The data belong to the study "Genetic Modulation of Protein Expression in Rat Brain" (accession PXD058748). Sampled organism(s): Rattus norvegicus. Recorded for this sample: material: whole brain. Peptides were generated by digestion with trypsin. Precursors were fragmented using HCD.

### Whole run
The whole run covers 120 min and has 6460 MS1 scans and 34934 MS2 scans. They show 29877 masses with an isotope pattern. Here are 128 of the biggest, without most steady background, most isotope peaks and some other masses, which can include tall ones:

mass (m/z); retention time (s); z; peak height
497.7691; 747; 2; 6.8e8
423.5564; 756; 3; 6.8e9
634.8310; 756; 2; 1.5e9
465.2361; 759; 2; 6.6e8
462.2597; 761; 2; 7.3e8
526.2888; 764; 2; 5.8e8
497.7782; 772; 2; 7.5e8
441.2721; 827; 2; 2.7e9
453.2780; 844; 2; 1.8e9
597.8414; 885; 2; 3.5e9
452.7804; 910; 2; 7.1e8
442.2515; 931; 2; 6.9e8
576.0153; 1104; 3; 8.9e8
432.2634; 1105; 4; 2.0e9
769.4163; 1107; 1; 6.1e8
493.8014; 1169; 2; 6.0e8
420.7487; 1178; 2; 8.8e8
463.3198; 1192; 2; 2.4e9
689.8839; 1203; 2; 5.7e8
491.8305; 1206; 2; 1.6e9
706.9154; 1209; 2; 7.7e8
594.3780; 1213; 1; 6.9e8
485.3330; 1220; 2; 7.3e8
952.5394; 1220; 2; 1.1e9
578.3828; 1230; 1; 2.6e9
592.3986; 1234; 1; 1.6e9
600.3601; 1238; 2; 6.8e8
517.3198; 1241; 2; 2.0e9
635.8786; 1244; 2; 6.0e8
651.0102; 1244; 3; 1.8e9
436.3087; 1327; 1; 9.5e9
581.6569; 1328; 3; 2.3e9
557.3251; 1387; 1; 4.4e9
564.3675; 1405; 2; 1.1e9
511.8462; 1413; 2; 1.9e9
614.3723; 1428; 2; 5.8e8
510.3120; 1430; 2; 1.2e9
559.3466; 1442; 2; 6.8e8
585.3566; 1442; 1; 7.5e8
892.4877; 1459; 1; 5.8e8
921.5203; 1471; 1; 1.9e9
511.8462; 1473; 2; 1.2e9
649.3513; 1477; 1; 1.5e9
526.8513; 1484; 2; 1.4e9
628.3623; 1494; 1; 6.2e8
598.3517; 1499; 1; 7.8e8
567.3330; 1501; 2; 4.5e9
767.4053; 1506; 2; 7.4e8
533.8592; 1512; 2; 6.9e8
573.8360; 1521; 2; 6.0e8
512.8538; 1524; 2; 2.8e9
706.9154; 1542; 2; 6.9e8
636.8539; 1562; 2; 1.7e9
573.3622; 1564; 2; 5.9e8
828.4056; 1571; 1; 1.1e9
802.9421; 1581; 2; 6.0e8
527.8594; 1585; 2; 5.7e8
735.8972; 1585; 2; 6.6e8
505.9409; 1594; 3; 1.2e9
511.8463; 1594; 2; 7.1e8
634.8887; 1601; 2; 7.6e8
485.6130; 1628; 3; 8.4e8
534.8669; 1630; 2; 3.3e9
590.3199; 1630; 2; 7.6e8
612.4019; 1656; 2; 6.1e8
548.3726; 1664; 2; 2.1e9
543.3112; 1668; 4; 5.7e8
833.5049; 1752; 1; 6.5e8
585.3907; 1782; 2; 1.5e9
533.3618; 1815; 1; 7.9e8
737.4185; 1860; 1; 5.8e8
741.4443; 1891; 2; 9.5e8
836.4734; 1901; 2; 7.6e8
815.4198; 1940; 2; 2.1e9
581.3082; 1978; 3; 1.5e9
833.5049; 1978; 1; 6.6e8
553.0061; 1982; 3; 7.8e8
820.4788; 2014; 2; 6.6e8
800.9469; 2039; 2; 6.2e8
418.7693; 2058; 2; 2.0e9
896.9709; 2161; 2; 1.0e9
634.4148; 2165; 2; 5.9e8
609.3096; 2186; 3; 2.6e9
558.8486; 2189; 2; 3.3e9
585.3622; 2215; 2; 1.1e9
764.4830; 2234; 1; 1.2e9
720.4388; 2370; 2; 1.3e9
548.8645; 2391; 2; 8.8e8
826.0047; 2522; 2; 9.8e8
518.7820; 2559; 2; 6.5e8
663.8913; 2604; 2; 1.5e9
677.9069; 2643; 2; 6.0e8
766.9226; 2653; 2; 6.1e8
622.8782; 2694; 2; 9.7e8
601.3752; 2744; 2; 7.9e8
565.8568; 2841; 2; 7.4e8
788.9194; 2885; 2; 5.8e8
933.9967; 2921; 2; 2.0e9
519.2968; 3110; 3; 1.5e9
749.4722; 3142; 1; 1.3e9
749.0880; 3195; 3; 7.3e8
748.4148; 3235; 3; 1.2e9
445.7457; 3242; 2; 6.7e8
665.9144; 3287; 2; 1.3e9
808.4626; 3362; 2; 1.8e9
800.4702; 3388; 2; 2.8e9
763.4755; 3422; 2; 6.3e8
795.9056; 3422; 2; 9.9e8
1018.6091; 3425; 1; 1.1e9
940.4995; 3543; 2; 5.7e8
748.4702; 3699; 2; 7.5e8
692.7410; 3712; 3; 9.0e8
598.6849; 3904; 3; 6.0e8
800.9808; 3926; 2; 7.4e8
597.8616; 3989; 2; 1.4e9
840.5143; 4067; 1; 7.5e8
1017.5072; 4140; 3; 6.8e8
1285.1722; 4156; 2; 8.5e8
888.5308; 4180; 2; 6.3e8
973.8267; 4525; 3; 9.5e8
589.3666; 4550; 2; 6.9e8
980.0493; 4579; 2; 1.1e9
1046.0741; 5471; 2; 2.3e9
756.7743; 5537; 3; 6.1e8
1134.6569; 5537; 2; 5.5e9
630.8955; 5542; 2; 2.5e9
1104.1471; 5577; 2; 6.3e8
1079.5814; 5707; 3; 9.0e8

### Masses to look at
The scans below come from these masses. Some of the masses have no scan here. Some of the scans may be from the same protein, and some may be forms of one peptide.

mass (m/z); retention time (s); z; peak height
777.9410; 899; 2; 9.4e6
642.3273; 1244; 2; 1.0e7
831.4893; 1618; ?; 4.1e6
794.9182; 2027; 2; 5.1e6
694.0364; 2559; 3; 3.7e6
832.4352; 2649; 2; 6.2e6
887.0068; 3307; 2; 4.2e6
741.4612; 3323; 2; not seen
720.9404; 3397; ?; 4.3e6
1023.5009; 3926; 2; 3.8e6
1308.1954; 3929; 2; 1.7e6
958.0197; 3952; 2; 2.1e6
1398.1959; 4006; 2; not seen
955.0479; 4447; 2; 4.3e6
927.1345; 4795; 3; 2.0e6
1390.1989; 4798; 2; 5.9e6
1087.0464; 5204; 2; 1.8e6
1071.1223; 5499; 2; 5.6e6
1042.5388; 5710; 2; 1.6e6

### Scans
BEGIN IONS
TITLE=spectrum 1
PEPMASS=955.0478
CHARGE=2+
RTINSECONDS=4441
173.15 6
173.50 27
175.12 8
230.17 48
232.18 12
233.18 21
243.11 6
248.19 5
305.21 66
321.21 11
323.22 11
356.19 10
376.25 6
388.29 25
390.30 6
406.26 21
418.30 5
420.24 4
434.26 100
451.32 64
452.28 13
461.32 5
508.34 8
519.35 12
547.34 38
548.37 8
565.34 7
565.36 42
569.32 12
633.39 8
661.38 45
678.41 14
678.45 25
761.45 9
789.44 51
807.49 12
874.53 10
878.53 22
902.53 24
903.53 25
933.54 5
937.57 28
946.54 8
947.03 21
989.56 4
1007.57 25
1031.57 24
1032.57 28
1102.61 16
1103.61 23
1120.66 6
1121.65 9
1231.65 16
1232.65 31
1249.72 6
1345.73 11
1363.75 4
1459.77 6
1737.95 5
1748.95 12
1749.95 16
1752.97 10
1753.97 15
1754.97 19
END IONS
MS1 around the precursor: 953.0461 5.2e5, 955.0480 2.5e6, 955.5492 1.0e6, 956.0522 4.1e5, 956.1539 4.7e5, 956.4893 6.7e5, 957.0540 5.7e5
Explained peaks: 451.32 = y1 +K[TMTpro], 565.36 = y2 +N, 678.45 = y3 +L, 807.49 = y4 +E, 878.53 = y5 +A, 1007.57 = y6 +E, 1120.66 = y7 +I, 434.26 = b1 +[TMTpro]-E, 547.34 = b2 +L, 661.38 = b3 +N, 789.44 = b4 +Q, 902.53 = b5 +I, 1031.57 = b6 +E, 1102.61 = b7 +A, 1231.65 = b8 +E, 989.56 = y6-H2O, 1345.73 = y9-NH3, 406.26 = a1, 519.35 = a2, 633.39 = a3, 761.45 = a4, 874.53 = a5, 946.54 = p-NH3^2+, 243.11 = int. NQ, 356.19 = int. LNQ, 305.21 = intact tag, 903.53 = b5 M+1, 1032.57 = b6 M+1
Candidates:
  [TMTpro]-ELNQIEAELNK[TMTpro]	confident, 99%
Protein: Nucleoporin NUP188 (Nup188, F1LRC6)

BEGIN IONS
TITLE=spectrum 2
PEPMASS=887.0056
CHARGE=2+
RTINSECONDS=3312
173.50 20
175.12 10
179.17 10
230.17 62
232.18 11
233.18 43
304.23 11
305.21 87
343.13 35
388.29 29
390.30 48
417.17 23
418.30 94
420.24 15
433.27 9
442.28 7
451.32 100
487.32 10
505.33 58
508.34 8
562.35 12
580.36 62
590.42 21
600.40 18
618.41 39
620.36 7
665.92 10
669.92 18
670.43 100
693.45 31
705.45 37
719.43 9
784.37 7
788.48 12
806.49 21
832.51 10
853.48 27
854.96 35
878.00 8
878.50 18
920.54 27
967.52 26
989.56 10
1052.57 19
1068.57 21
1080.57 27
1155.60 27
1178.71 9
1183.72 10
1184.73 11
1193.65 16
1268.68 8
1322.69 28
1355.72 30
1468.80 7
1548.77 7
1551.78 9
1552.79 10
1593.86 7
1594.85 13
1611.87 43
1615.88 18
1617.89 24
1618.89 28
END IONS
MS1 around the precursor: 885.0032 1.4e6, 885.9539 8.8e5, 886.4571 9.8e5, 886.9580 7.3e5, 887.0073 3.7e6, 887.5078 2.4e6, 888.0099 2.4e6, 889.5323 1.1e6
Explained peaks: 451.32 = y1 +K[TMTpro], 580.36 = y2 +E, 693.45 = y3 +I, 853.48 = y4 +C[Carbamidomethyl], 967.52 = y5 +N, 1068.57 = y6 +T, 1155.60 = y7 +S, 1268.68 = y8 +L, 1355.72 = y9 +S, 418.30 = b1 +[TMTpro]-L, 505.33 = b2 +S, 618.41 = b3 +L, 705.45 = b4 +S, 806.49 = b5 +T, 920.54 = b6 +N, 1080.57 = b7 +C[Carbamidomethyl], 1193.65 = b8 +I, 1322.69 = b9 +E, 562.35 = y2-H2O, 487.32 = b2-H2O, 600.40 = b3-H2O, 788.48 = b5-H2O, 390.30 = a1, 590.42 = a3, 1052.57 = a7, 878.00 = p-H2O^2+, 878.50 = p-NH3^2+, 305.21 = intact tag
Candidates:
  [TMTpro]-LSLSTNC[Carbamidomethyl]IEK[TMTpro]	confident, 99%
Protein: Dynein axonemal light chain 1 (Dnal1, A0A096MJZ0)

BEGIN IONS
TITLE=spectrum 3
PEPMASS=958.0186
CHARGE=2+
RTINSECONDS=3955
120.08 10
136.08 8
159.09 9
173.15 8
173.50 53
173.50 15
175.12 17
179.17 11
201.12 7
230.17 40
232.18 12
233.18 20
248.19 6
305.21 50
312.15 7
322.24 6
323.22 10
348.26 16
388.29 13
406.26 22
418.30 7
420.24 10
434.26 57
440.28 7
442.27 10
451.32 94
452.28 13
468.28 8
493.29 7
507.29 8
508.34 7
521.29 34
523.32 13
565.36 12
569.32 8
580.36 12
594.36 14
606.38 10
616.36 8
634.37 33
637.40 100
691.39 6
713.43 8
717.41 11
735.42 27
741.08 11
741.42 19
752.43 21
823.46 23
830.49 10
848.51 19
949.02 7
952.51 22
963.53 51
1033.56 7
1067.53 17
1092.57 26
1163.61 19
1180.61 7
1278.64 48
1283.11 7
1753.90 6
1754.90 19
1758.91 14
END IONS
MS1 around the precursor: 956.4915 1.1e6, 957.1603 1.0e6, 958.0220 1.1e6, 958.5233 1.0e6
Explained peaks: 451.32 = y1 +K[TMTpro], 637.40 = y2 +W, 752.43 = y3 +D, 823.46 = y4 +A, 952.51 = y5 +E, 1067.53 = y6 +D, 1180.61 = y7 +L, 434.26 = b1 +[TMTpro]-E, 521.29 = b2 +S, 634.37 = b3 +L, 735.42 = b4 +T, 848.51 = b5 +L, 963.53 = b6 +D, 1092.57 = b7 +E, 1163.61 = b8 +A, 1278.64 = b9 +D, 616.36 = b3-H2O, 717.41 = b4-H2O, 830.49 = b5-H2O, 406.26 = a1, 493.29 = a2, 606.38 = a3, 949.02 = p-H2O^2+, 201.12 = int. SL, 159.09 = W immonium, 305.21 = intact tag
Candidates:
  [TMTpro]-ESLTLDEADWK[TMTpro]	confident, 99%
Protein: Phosphatidylinositol-glycan-specific phospholipase D (Gpld1, Q8R2H5)

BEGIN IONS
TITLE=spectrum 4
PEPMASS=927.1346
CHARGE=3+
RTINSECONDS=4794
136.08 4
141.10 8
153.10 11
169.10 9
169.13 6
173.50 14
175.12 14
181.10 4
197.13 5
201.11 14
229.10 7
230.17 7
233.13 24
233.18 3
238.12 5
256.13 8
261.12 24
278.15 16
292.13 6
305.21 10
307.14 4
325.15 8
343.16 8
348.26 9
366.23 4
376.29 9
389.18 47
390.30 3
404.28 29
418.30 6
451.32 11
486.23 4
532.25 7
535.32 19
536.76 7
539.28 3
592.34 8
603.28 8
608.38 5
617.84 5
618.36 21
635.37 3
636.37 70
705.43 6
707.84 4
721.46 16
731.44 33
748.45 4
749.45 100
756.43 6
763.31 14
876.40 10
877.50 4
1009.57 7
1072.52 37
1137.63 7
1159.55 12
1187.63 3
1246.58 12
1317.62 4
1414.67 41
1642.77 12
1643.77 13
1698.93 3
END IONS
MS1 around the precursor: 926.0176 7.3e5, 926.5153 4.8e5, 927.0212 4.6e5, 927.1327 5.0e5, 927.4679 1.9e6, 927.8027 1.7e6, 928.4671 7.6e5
Explained peaks: 175.12 = y1 +R, 238.12 = y4^2+ +GQD, 532.25 = y5 +G, 603.28 = y6 +A, 763.31 = y7 +C[Carbamidomethyl], 876.40 = y8 +I, 1072.52 = y10 +PV, 536.76 = y10^2+, 1159.55 = y11 +S, 1246.58 = y12 +S, 1317.62 = y13 +A, 1414.67 = y14 +P, 707.84 = y14^2+, 1642.77 = y16 +PM, 404.28 = b1 +[TMTpro]-V, 535.32 = b2 +M, 636.37 = b3 +T, 749.45 = b4 +I, 1009.57 = b6 +PY, 1137.63 = b7 +Q, 618.36 = b3-H2O, 731.44 = b4-H2O, 376.29 = a1, 608.38 = a3, 721.46 = a4, 141.10 = int. PA-CO, 169.10 = int. PA, 169.13 = int. PV-CO, 197.13 = int. PV, 201.11 = int. PM-CO, 229.10 = int. PM, 233.13 = int. PY-CO, 256.13 = int. PAS, 261.12 = int. PY, 292.13 = int. YQ, 343.16 = int. PASS, 389.18 = int. PYQ, 486.23 = int. PYQP, 539.28 = int. PASSPV, 136.08 = Y immonium, 305.21 = intact tag, 1643.77 = y16 M+1
Candidates:
  [TMTpro]-VMTIPYQPMPASSPVIC[Carbamidomethyl]AGGQDR	confident, 99%
Protein: Poly(rC) binding protein 1 (Pcbp1, A0A8I6AH91)

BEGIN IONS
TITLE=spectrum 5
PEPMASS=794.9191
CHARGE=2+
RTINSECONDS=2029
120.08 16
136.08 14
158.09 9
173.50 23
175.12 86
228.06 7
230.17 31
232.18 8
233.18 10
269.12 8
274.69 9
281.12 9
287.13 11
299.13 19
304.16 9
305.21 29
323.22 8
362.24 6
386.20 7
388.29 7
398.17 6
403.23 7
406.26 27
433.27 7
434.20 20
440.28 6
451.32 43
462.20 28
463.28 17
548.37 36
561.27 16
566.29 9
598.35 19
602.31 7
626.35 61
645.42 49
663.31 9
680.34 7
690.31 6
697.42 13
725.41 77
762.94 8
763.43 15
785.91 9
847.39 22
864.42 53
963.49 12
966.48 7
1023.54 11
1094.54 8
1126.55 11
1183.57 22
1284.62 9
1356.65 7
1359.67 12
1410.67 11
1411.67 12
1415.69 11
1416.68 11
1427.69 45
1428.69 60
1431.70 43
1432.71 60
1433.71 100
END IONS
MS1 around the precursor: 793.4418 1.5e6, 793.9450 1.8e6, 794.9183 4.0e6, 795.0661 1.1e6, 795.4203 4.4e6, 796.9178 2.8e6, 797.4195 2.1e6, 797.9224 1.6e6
Explained peaks: 175.12 = y1 +R, 304.16 = y2 +E, 403.23 = y3 +V, 566.29 = y4 +Y, 680.34 = y5 +N, 864.42 = y7 +PS, 963.49 = y8 +V, 1126.55 = y9 +Y, 1183.57 = y10 +G, 406.26 = b1 +[TMTpro]-T, 463.28 = b2 +G, 626.35 = b3 +Y, 725.41 = b4 +V, 1023.54 = b7 +PSN, 158.09 = y1-NH3, 287.13 = y2-NH3, 386.20 = y3-NH3, 663.31 = y5-NH3, 847.39 = y7-NH3, 598.35 = a3, 697.42 = a4, 785.91 = p-H2O^2+, 281.12 = int. PSN-H2O, 299.13 = int. PSN, 462.20 = int. PSNY, 561.27 = int. PSNYV, 690.31 = int. PSNYVE, 136.08 = Y immonium, 305.21 = intact tag
Candidates:
  [TMTpro]-TGYVPSNYVER	confident, 99%
Protein: Cytoplasmic protein (Nck2, A6INR5)

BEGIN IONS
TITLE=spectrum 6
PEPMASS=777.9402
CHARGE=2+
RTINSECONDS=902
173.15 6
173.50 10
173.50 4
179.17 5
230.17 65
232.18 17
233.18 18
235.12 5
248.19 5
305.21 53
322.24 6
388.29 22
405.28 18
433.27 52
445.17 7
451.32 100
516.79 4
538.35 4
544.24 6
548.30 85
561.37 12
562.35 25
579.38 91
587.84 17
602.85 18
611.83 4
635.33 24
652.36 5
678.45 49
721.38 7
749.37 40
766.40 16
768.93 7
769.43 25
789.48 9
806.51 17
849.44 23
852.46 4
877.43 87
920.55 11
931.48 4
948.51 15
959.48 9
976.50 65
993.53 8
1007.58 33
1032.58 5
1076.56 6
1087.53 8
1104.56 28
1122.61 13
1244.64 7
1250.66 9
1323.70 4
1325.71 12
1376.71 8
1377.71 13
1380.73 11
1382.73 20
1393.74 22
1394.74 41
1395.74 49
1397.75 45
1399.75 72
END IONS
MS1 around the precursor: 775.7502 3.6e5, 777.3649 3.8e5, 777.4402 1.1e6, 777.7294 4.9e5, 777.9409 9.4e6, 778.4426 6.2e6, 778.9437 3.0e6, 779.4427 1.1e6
Explained peaks: 451.32 = y1 +K[TMTpro], 579.38 = y2 +Q, 678.45 = y3 +V, 806.51 = y4 +Q, 920.55 = y5 +N, 1007.58 = y6 +S, 1122.61 = y7 +D, 433.27 = b1 +[TMTpro]-Q, 548.30 = b2 +D, 635.33 = b3 +S, 749.37 = b4 +N, 877.43 = b5 +Q, 976.50 = b6 +V, 1104.56 = b7 +Q, 561.37 = y2-H2O, 562.35 = y2-NH3, 789.48 = y4-NH3, 959.48 = b6-NH3, 1087.53 = b7-NH3, 405.28 = a1, 721.38 = a4, 849.44 = a5, 948.51 = a6, 1076.56 = a7, 768.93 = p-H2O^2+, 769.43 = p-NH3^2+, 445.17 = int. DSNQ, 305.21 = intact tag
Candidates:
  [TMTpro]-QDSNQVQK[TMTpro]	confident, 99%
Protein: Serine--tRNA ligase, mitochondrial (Sars2, D3ZM09)

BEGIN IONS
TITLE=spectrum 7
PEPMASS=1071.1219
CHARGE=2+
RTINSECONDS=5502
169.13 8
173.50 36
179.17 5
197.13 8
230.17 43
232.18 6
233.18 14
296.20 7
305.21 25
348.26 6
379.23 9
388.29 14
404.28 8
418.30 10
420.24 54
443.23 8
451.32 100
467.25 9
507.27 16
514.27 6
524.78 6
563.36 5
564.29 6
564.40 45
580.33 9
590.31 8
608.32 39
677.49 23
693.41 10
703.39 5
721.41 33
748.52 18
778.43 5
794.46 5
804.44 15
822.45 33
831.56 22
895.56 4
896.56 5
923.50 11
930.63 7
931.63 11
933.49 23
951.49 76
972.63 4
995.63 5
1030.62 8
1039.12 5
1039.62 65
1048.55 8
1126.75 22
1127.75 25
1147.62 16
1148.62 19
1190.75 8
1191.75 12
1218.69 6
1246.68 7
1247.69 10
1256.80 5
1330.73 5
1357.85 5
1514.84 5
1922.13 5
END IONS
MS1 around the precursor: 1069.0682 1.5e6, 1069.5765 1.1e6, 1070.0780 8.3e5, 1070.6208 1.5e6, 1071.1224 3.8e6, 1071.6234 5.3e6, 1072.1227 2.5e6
Explained peaks: 451.32 = y1 +K[TMTpro], 564.40 = y2 +L, 677.49 = y3 +L, 748.52 = y4 +A, 895.56 = y5 +M[Oxidation], 1190.75 = y8 +PVV, 420.24 = b1 +[TMTpro]-D, 507.27 = b2 +S, 608.32 = b3 +T, 721.41 = b4 +L, 822.45 = b5 +T, 951.49 = b6 +E, 1048.55 = b7 +P, 1147.62 = b8 +V, 1246.68 = b9 +V, 831.56 = y5-CH4SO, 930.63 = y6-CH4SO, 1126.75 = y8-CH4SO, 590.31 = b3-H2O, 703.39 = b4-H2O, 804.44 = b5-H2O, 933.49 = b6-H2O, 580.33 = a3, 693.41 = a4, 794.46 = a5, 923.50 = a6, 1218.69 = a9, 1039.12 = p-CH4SO^2+, 169.13 = int. PV-CO, 197.13 = int. PV, 296.20 = int. PVV, 443.23 = int. PVVM[Oxidation], 514.27 = int. PVVM[Oxidation]A, 305.21 = intact tag, 896.56 = y5 M+1, 1127.75 = y8-CH4SO M+1, 1148.62 = b8 M+1, 1247.69 = b9 M+1
Candidates:
  [TMTpro]-DSTLTEPVVM[Oxidation]ALLK[TMTpro]	confident, 99%
Protein: Serine/threonine-protein phosphatase 2A 56 kDa regulatory subunit (Ppp2r5c, A0A8I6A0C3)

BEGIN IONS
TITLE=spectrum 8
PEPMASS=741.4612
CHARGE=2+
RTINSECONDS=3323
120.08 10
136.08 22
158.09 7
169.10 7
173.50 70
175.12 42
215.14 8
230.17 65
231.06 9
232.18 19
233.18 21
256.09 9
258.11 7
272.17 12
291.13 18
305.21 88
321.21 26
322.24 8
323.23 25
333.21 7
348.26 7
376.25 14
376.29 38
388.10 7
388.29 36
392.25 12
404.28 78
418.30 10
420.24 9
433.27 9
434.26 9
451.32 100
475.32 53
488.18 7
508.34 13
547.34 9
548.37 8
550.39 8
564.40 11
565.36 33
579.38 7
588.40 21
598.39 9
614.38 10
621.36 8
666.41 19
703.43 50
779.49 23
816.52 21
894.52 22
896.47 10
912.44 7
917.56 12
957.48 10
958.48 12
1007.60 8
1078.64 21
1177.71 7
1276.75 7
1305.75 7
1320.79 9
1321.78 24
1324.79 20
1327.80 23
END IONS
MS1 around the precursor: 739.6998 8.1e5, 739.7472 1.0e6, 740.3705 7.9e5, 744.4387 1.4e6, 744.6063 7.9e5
Explained peaks: 451.32 = y1 +K[TMTpro], 565.36 = y2 +N, 666.41 = y3 +T, 779.49 = y4 +L, 894.52 = y5 +D, 1007.60 = y6 +I, 1078.64 = y7 +A, 404.28 = b1 +[TMTpro]-V, 475.32 = b2 +A, 588.40 = b3 +I, 703.43 = b4 +D, 816.52 = b5 +L, 917.56 = b6 +T, 376.29 = a1, 305.21 = intact tag
Candidates:
  [TMTpro]-VAIDLTNK[TMTpro]	confident, 99%
Protein: Platelet-activating factor acetylhydrolase (Pla2g7, A0A8I6GE94)

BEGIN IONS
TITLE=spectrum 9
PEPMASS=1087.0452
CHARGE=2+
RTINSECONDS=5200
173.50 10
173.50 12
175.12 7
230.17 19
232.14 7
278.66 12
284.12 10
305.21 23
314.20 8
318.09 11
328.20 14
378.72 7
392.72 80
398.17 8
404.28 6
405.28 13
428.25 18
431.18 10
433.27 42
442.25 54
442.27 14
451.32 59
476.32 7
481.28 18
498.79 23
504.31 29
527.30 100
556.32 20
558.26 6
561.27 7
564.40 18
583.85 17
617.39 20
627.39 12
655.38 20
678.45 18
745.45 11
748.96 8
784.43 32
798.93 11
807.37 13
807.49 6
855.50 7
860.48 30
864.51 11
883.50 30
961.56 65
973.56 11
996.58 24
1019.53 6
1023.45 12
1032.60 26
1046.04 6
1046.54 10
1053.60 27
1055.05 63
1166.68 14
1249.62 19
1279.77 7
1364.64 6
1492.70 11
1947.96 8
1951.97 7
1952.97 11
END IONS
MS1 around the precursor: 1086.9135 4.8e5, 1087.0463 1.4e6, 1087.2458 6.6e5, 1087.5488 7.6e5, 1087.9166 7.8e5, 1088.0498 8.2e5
Explained peaks: 175.12 = y1 +R, 232.14 = y2 +G, 561.27 = y5 +NNT, 433.27 = b1 +[TMTpro]-Q, 504.31 = b2 +A, 617.39 = b3 +L, 745.45 = b4 +Q, 860.48 = b5 +D, 973.56 = b6 +L, 807.37 = y7-CH4SO, 1023.45 = y9-CH4SO, 1249.62 = y11-CH4SO, 1364.64 = y12-CH4SO, 1492.70 = y13-CH4SO, 405.28 = a1, 476.32 = a2, 1055.05 = p-CH4SO^2+, 305.21 = intact tag
Candidates:
  [TMTpro]-QALQDLLSEYM[Oxidation]NNTGR	fairly confident, 90%
Protein: Catenin alpha-2 (Ctnna2, A0ABK0LFY4)
Likely also present: [TMTpro]-HNVEVLGILSDDVETDSVAPGENLK[TMTpro], charge 3, m/z 1086.92; its peaks: 451.32 = y1, 556.32 = b2, 564.40 = y2, 655.38 = b3, 678.45 = y3, 784.43 = b4, 807.49 = y4, 864.51 = y5, 883.50 = b5, 961.56 = y6, 996.58 = b6, 1032.60 = y7, 1053.60 = b7, 1166.68 = b8, 1279.77 = b9

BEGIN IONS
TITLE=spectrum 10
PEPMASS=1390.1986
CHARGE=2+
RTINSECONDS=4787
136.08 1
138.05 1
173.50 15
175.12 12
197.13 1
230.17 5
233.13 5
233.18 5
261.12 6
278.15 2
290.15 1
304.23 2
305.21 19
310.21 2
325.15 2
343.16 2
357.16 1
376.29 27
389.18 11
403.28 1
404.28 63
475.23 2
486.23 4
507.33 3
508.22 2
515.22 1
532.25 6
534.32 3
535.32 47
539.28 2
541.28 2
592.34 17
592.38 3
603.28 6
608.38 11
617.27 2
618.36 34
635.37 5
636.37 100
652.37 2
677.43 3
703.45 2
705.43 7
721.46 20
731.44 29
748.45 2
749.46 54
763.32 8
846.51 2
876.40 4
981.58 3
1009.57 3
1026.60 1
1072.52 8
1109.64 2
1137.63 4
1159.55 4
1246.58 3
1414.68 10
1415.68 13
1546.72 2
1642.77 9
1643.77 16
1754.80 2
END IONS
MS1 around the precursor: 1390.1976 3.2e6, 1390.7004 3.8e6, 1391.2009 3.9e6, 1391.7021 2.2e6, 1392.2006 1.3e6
The same neutral mass as scan 4, at another charge and at about the same time. Recurring here: scan 4's y6, y7, y8, y10, y11, y12, y14 and y16.
Explained peaks: 175.12 = y1 +R, 290.15 = y2 +D, 475.23 = y4 +GQ, 532.25 = y5 +G, 603.28 = y6 +A, 763.32 = y7 +C[Carbamidomethyl], 876.40 = y8 +I, 1072.52 = y10 +PV, 1159.55 = y11 +S, 1246.58 = y12 +S, 1414.68 = y14 +PA, 1642.77 = y16 +PM, 404.28 = b1 +[TMTpro]-V, 535.32 = b2 +M, 636.37 = b3 +T, 749.46 = b4 +I, 846.51 = b5 +P, 1009.57 = b6 +Y, 1137.63 = b7 +Q, 515.22 = y5-NH3, 618.36 = b3-H2O, 731.44 = b4-H2O, 376.29 = a1, 507.33 = a2, 608.38 = a3, 721.46 = a4, 981.58 = a6, 1109.64 = a7, 197.13 = int. PV, 233.13 = int. PY-CO, 261.12 = int. PY, 310.21 = int. PVI, 343.16 = int. PASS, 357.16 = int. QPM, 389.18 = int. PYQ, 486.23 = int. PYQP, 539.28 = int. PASSPV, 541.28 = int. PVIC[Carbamidomethyl]A, 617.27 = int. PYQPM, 136.08 = Y immonium, 305.21 = intact tag, 1415.68 = y14 M+1, 1643.77 = y16 M+1
Candidates:
  [TMTpro]-VMTIPYQPMPASSPVIC[Carbamidomethyl]AGGQDR	confident, 99%
Protein: Poly(rC) binding protein 1 (Pcbp1, A0A8I6AH91)

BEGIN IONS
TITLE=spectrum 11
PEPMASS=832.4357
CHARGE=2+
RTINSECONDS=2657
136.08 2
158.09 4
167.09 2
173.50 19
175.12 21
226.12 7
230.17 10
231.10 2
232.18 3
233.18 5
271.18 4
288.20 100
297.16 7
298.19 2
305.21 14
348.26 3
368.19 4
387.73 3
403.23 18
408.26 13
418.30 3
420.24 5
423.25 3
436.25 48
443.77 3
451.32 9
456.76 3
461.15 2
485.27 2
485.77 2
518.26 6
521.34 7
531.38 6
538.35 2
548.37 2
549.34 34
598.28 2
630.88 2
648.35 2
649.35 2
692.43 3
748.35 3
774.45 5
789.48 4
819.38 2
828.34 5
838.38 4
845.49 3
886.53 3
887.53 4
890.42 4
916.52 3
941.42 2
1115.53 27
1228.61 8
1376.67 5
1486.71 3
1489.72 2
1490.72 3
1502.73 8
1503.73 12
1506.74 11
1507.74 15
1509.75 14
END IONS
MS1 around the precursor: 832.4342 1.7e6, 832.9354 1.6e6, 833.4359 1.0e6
Explained peaks: 175.12 = y1 +R, 288.20 = y2 +I, 403.23 = y3 +D, 518.26 = y4 +D, 748.35 = y6 +TE, 819.38 = y7 +A, 890.42 = y8 +A, 1115.53 = y10 +PQ, 1228.61 = y11 +L, 436.25 = b1 +[TMTpro]-M, 549.34 = b2 +L, 774.45 = b4 +PQ, 845.49 = b5 +A, 916.52 = b6 +A, 1376.67 = b10, 158.09 = y1-NH3, 271.18 = y2-NH3, 408.26 = a1, 521.34 = a2, 226.12 = int. PQ, 231.10 = int. TE, 297.16 = int. PQA, 368.19 = int. PQAA, 461.15 = int. TEDD, 598.28 = int. PQAATE, 305.21 = intact tag
Candidates:
  [TMTpro]-MLPQAATEDDIR	confident, 99%
Protein: RNA-binding protein 10 (Rbm10, A6JZT6)
Likely also present: [TMTpro]-DLDGSYDQLTGHPPGPSK[TMTpro], charge 3, m/z 831.43; its peaks: 451.32 = y1, 538.35 = y2, 648.35 = b3, 692.43 = y4, 789.48 = y5, 886.53 = y6

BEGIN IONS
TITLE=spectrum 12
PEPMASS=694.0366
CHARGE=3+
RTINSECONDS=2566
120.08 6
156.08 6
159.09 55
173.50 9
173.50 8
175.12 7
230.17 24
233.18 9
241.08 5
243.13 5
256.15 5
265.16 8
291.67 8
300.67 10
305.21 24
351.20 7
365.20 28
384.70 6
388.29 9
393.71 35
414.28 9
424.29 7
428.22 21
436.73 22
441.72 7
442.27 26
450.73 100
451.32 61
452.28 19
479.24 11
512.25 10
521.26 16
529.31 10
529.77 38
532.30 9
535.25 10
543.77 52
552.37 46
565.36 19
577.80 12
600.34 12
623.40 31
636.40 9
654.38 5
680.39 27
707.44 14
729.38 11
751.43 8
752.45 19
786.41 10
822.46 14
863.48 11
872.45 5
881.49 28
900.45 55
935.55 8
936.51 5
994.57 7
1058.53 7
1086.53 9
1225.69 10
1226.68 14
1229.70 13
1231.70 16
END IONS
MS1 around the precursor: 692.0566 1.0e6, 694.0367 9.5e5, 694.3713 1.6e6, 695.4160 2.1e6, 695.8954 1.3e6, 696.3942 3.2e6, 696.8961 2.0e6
Explained peaks: 451.32 = y1 +K[TMTpro], 552.37 = y2 +T, 623.40 = y3 +A, 752.45 = y4 +E, 881.49 = y5 +E, 994.57 = y6 +I, 442.27 = b1 +[TMTpro]-H, 529.31 = b2 +S, 265.16 = b2^2+, 600.34 = b3 +A, 300.67 = b3^2+, 729.38 = b4 +E, 365.20 = b4^2+, 786.41 = b5 +G, 393.71 = b5^2+, 900.45 = b6 +N, 450.73 = b6^2+, 1086.53 = b7 +W, 543.77 = b7^2+, 863.48 = y5-H2O, 256.15 = b2-H2O^2+, 291.67 = b3-H2O^2+, 384.70 = b5-H2O^2+, 441.72 = b6-H2O^2+, 535.25 = b7-NH3^2+, 414.28 = a1, 872.45 = a6, 1058.53 = a7, 243.13 = int. IE, 159.09 = W immonium, 305.21 = intact tag
Candidates:
  [TMTpro]-HSAEGNWIEEATK[TMTpro]	confident, 99%
Protein: Dynein axonemal light chain 1 (Dnal1, A0A096MJZ0)

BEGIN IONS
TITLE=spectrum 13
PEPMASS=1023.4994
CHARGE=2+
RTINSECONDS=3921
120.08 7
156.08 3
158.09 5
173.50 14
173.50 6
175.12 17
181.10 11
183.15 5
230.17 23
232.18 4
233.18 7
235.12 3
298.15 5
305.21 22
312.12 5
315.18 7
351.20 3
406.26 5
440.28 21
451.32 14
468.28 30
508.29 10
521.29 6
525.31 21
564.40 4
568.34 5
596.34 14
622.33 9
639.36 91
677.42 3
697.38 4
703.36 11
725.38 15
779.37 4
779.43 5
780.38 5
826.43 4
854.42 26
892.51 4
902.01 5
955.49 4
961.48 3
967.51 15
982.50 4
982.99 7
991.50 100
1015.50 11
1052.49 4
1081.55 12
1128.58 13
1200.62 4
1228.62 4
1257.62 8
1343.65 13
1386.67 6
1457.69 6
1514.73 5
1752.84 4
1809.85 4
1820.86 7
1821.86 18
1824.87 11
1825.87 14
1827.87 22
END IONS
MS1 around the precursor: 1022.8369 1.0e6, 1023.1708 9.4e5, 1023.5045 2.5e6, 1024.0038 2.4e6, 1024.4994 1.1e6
Explained peaks: 175.12 = y1 +R, 703.36 = y6, 468.28 = b1 +[TMTpro]-Y, 596.34 = b2 +Q, 725.38 = b3 +E, 854.42 = b4 +E, 967.51 = b5 +L, 1081.55 = b6 +N, 1228.62 = b7 +F, 1343.65 = b8 +D, 1457.69 = b9 +N, 158.09 = y1-NH3, 315.18 = y3-CH4SO, 525.31 = y5-CH4SO, 639.36 = y6-CH4SO, 1015.50 = y9-CH4SO, 1128.58 = y10-CH4SO, 1257.62 = y11-CH4SO, 1386.67 = y12-CH4SO, 1514.73 = y13-CH4SO, 440.28 = a1, 568.34 = a2, 697.38 = a3, 826.43 = a4, 1200.62 = a7, 991.50 = p-CH4SO^2+, 120.08 = F immonium, 305.21 = intact tag
Candidates:
  [TMTpro]-YQEELNFDNPLGM[Oxidation]R	confident, 99%
Protein: Ubiquitin carboxyl-terminal hydrolase 15 (Usp15, Q9R085)

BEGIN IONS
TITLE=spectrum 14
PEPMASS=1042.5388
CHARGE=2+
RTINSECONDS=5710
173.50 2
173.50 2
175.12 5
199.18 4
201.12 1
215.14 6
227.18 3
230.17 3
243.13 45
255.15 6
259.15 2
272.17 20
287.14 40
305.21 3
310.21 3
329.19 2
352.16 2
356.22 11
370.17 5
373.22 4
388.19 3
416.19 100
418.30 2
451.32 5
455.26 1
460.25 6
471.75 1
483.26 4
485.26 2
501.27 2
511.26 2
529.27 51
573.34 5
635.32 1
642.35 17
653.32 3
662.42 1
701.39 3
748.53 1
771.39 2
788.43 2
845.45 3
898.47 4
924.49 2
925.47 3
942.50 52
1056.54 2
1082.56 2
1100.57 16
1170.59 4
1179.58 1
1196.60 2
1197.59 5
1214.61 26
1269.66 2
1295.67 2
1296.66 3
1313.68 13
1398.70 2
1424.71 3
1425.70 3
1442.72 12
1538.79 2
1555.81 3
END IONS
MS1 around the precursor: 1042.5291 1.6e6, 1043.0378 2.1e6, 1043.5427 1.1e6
Explained peaks: 175.12 = y1 +R, 272.17 = y2 +P, 373.22 = y3 +T, 460.25 = y4 +S, 573.34 = y5 +L, 701.39 = y6 +Q, 788.43 = y7 +S, 845.45 = y8 +G, 942.50 = y9 +P, 471.75 = y9^2+, 1100.57 = y11 +GT, 1214.61 = y12 +N, 1313.68 = y13 +V, 1442.72 = y14 +E, 1555.81 = y15 +I, 287.14 = b2 +[Acetyl]-ML, 416.19 = b3 +E, 529.27 = b4 +L, 642.35 = b5 +I, 771.39 = b6 +E, 1296.66 = b12, 255.15 = y2-NH3, 924.49 = y9-H2O, 925.47 = y9-NH3, 1082.56 = y11-H2O, 1196.60 = y12-H2O, 1197.59 = y12-NH3, 1295.67 = y13-H2O, 1424.71 = y14-H2O, 1425.70 = y14-NH3, 1538.79 = y15-NH3, 511.26 = b4-H2O, 259.15 = a2, 388.19 = a3, 501.27 = a4, 199.18 = int. LI-CO, 201.12 = int. LS, 215.14 = int. LE-CO, 227.18 = int. LI, 243.13 = int. LE, 356.22 = int. LEL, 370.17 = int. NGTP, 483.26 = int. PGSQL, 485.26 = int. ELIE
Candidates:
  [Acetyl]-MLELIEVNGTPGSQLSTPR	confident, 99%
Protein: Serine/threonine-protein kinase DCLK1 (Dclk1, O08875)

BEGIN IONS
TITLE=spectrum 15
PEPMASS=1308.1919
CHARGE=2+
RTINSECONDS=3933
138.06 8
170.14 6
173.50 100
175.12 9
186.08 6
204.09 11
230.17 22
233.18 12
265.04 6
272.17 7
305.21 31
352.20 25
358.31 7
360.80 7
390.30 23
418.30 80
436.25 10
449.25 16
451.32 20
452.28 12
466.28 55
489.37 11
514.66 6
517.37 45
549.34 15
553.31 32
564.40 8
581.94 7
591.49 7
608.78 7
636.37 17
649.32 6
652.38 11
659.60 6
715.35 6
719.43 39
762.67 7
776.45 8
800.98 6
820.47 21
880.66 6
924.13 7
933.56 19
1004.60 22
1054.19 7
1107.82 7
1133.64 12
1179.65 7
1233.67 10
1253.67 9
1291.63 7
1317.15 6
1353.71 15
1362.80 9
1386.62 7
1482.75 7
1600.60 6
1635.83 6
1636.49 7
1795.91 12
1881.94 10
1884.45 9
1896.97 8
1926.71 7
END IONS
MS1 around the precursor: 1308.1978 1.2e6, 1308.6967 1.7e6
Explained peaks: 175.12 = y1 +R, 272.17 = y2 +P, 466.28 = y4 +PP, 553.31 = y5 +S, 652.38 = y6 +V, 1179.65 = y11, 1353.71 = y13 +SS, 1482.75 = y14 +E, 1795.91 = y17 +LAE, 1896.97 = y18 +T, 418.30 = b1 +[TMTpro]-L, 517.37 = b2 +V, 719.43 = b4 +SD, 820.47 = b5 +T, 933.56 = b6 +L, 1004.60 = b7 +A, 1133.64 = b8 +E, 352.20 = y3-NH3, 449.25 = y4-NH3, 390.30 = a1, 489.37 = a2, 305.21 = intact tag
Candidates:
  [TMTpro]-LVSDTLAEESSQQGTLVSPPPR	confident, 99%
Protein: Zinc finger RNA binding protein 2 (Zfr2, A0A8I5Y1D0)

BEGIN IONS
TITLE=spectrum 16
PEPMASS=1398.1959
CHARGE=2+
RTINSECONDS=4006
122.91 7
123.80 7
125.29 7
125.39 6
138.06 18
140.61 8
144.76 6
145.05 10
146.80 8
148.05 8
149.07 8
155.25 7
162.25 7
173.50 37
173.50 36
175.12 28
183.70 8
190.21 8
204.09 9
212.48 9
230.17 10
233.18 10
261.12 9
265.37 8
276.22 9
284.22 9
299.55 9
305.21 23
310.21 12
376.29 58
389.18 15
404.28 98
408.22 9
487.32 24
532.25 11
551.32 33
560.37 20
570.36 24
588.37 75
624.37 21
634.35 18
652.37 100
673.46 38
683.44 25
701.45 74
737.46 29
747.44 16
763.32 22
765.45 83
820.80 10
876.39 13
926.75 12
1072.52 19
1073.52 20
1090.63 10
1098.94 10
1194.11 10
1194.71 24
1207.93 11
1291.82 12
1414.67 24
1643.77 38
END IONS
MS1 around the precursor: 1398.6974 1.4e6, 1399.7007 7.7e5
Against scan 10, this peptide measures about 15.99 Da heavier. The peaks in common include scan 10's b1, y1, y5, y7, y8, y10 and y14. Shifted by that mass: that scan's b2 to 551.32, b3 to 652.37, b4 to 765.45.
Explained peaks: 175.12 = y1 +R, 532.25 = y5, 763.32 = y7 +C[Carbamidomethyl]A, 876.39 = y8 +I, 1072.52 = y10 +PV, 1414.67 = y14, 404.28 = b1 +[TMTpro]-V, 551.32 = b2 +M[Oxidation], 652.37 = b3 +T, 765.45 = b4 +I, 487.32 = b2-CH4SO, 588.37 = b3-CH4SO, 634.35 = b3-H2O, 701.45 = b4-CH4SO, 747.44 = b4-H2O, 376.29 = a1, 624.37 = a3, 737.46 = a4, 261.12 = int. PY, 310.21 = int. PVI, 389.18 = int. PYQ, 305.21 = intact tag, 1073.52 = y10 M+1
Candidates:
  [TMTpro]-VM[Oxidation]TIPYQPMPASSPVIC[Carbamidomethyl]AGGQDR	fairly confident, 90%
Protein: Poly(rC) binding protein 1 (Pcbp1, A0A8I6AH91)

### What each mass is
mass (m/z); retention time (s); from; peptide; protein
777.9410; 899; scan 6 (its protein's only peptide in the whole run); [TMTpro]-QDSNQVQK[TMTpro]; Sars2 (rests on one peptide)
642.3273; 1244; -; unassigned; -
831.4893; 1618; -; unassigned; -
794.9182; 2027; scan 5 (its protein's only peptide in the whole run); [TMTpro]-TGYVPSNYVER; Nck2 (rests on one peptide)
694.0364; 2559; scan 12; [TMTpro]-HSAEGNWIEEATK[TMTpro]; Dnal1
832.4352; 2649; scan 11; [TMTpro]-MLPQAATEDDIR; Rbm10
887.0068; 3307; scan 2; [TMTpro]-LSLSTNC[Carbamidomethyl]IEK[TMTpro]; Dnal1
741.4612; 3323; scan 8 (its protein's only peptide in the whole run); [TMTpro]-VAIDLTNK[TMTpro]; Pla2g7 (rests on one peptide)
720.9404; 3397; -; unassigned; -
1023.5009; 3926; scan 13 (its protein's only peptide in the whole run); [TMTpro]-YQEELNFDNPLGM[Oxidation]R; Usp15 (rests on one peptide)
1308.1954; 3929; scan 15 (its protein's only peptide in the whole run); [TMTpro]-LVSDTLAEESSQQGTLVSPPPR; Zfr2 (rests on one peptide)
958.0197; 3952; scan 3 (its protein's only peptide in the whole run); [TMTpro]-ESLTLDEADWK[TMTpro]; Gpld1 (rests on one peptide)
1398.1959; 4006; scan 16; [TMTpro]-VM[Oxidation]TIPYQPMPASSPVIC[Carbamidomethyl]AGGQDR; Pcbp1
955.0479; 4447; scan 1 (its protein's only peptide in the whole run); [TMTpro]-ELNQIEAELNK[TMTpro]; Nup188 (rests on one peptide)
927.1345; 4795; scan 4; [TMTpro]-VMTIPYQPMPASSPVIC[Carbamidomethyl]AGGQDR; Pcbp1
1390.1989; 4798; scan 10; [TMTpro]-VMTIPYQPMPASSPVIC[Carbamidomethyl]AGGQDR; Pcbp1
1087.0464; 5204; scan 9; [TMTpro]-QALQDLLSEYM[Oxidation]NNTGR; Ctnna2
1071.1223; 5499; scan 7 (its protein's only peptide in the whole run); [TMTpro]-DSTLTEPVVM[Oxidation]ALLK[TMTpro]; Ppp2r5c (rests on one peptide)
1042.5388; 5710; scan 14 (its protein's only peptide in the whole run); [Acetyl]-MLELIEVNGTPGSQLSTPR; Dclk1 (rests on one peptide)

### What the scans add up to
- Scans 2 and 12: 2 peptides of Dynein axonemal light chain 1 (Dnal1, A0A096MJZ0). These scans cover residues 53-62 and 156-168 of its 190 residues.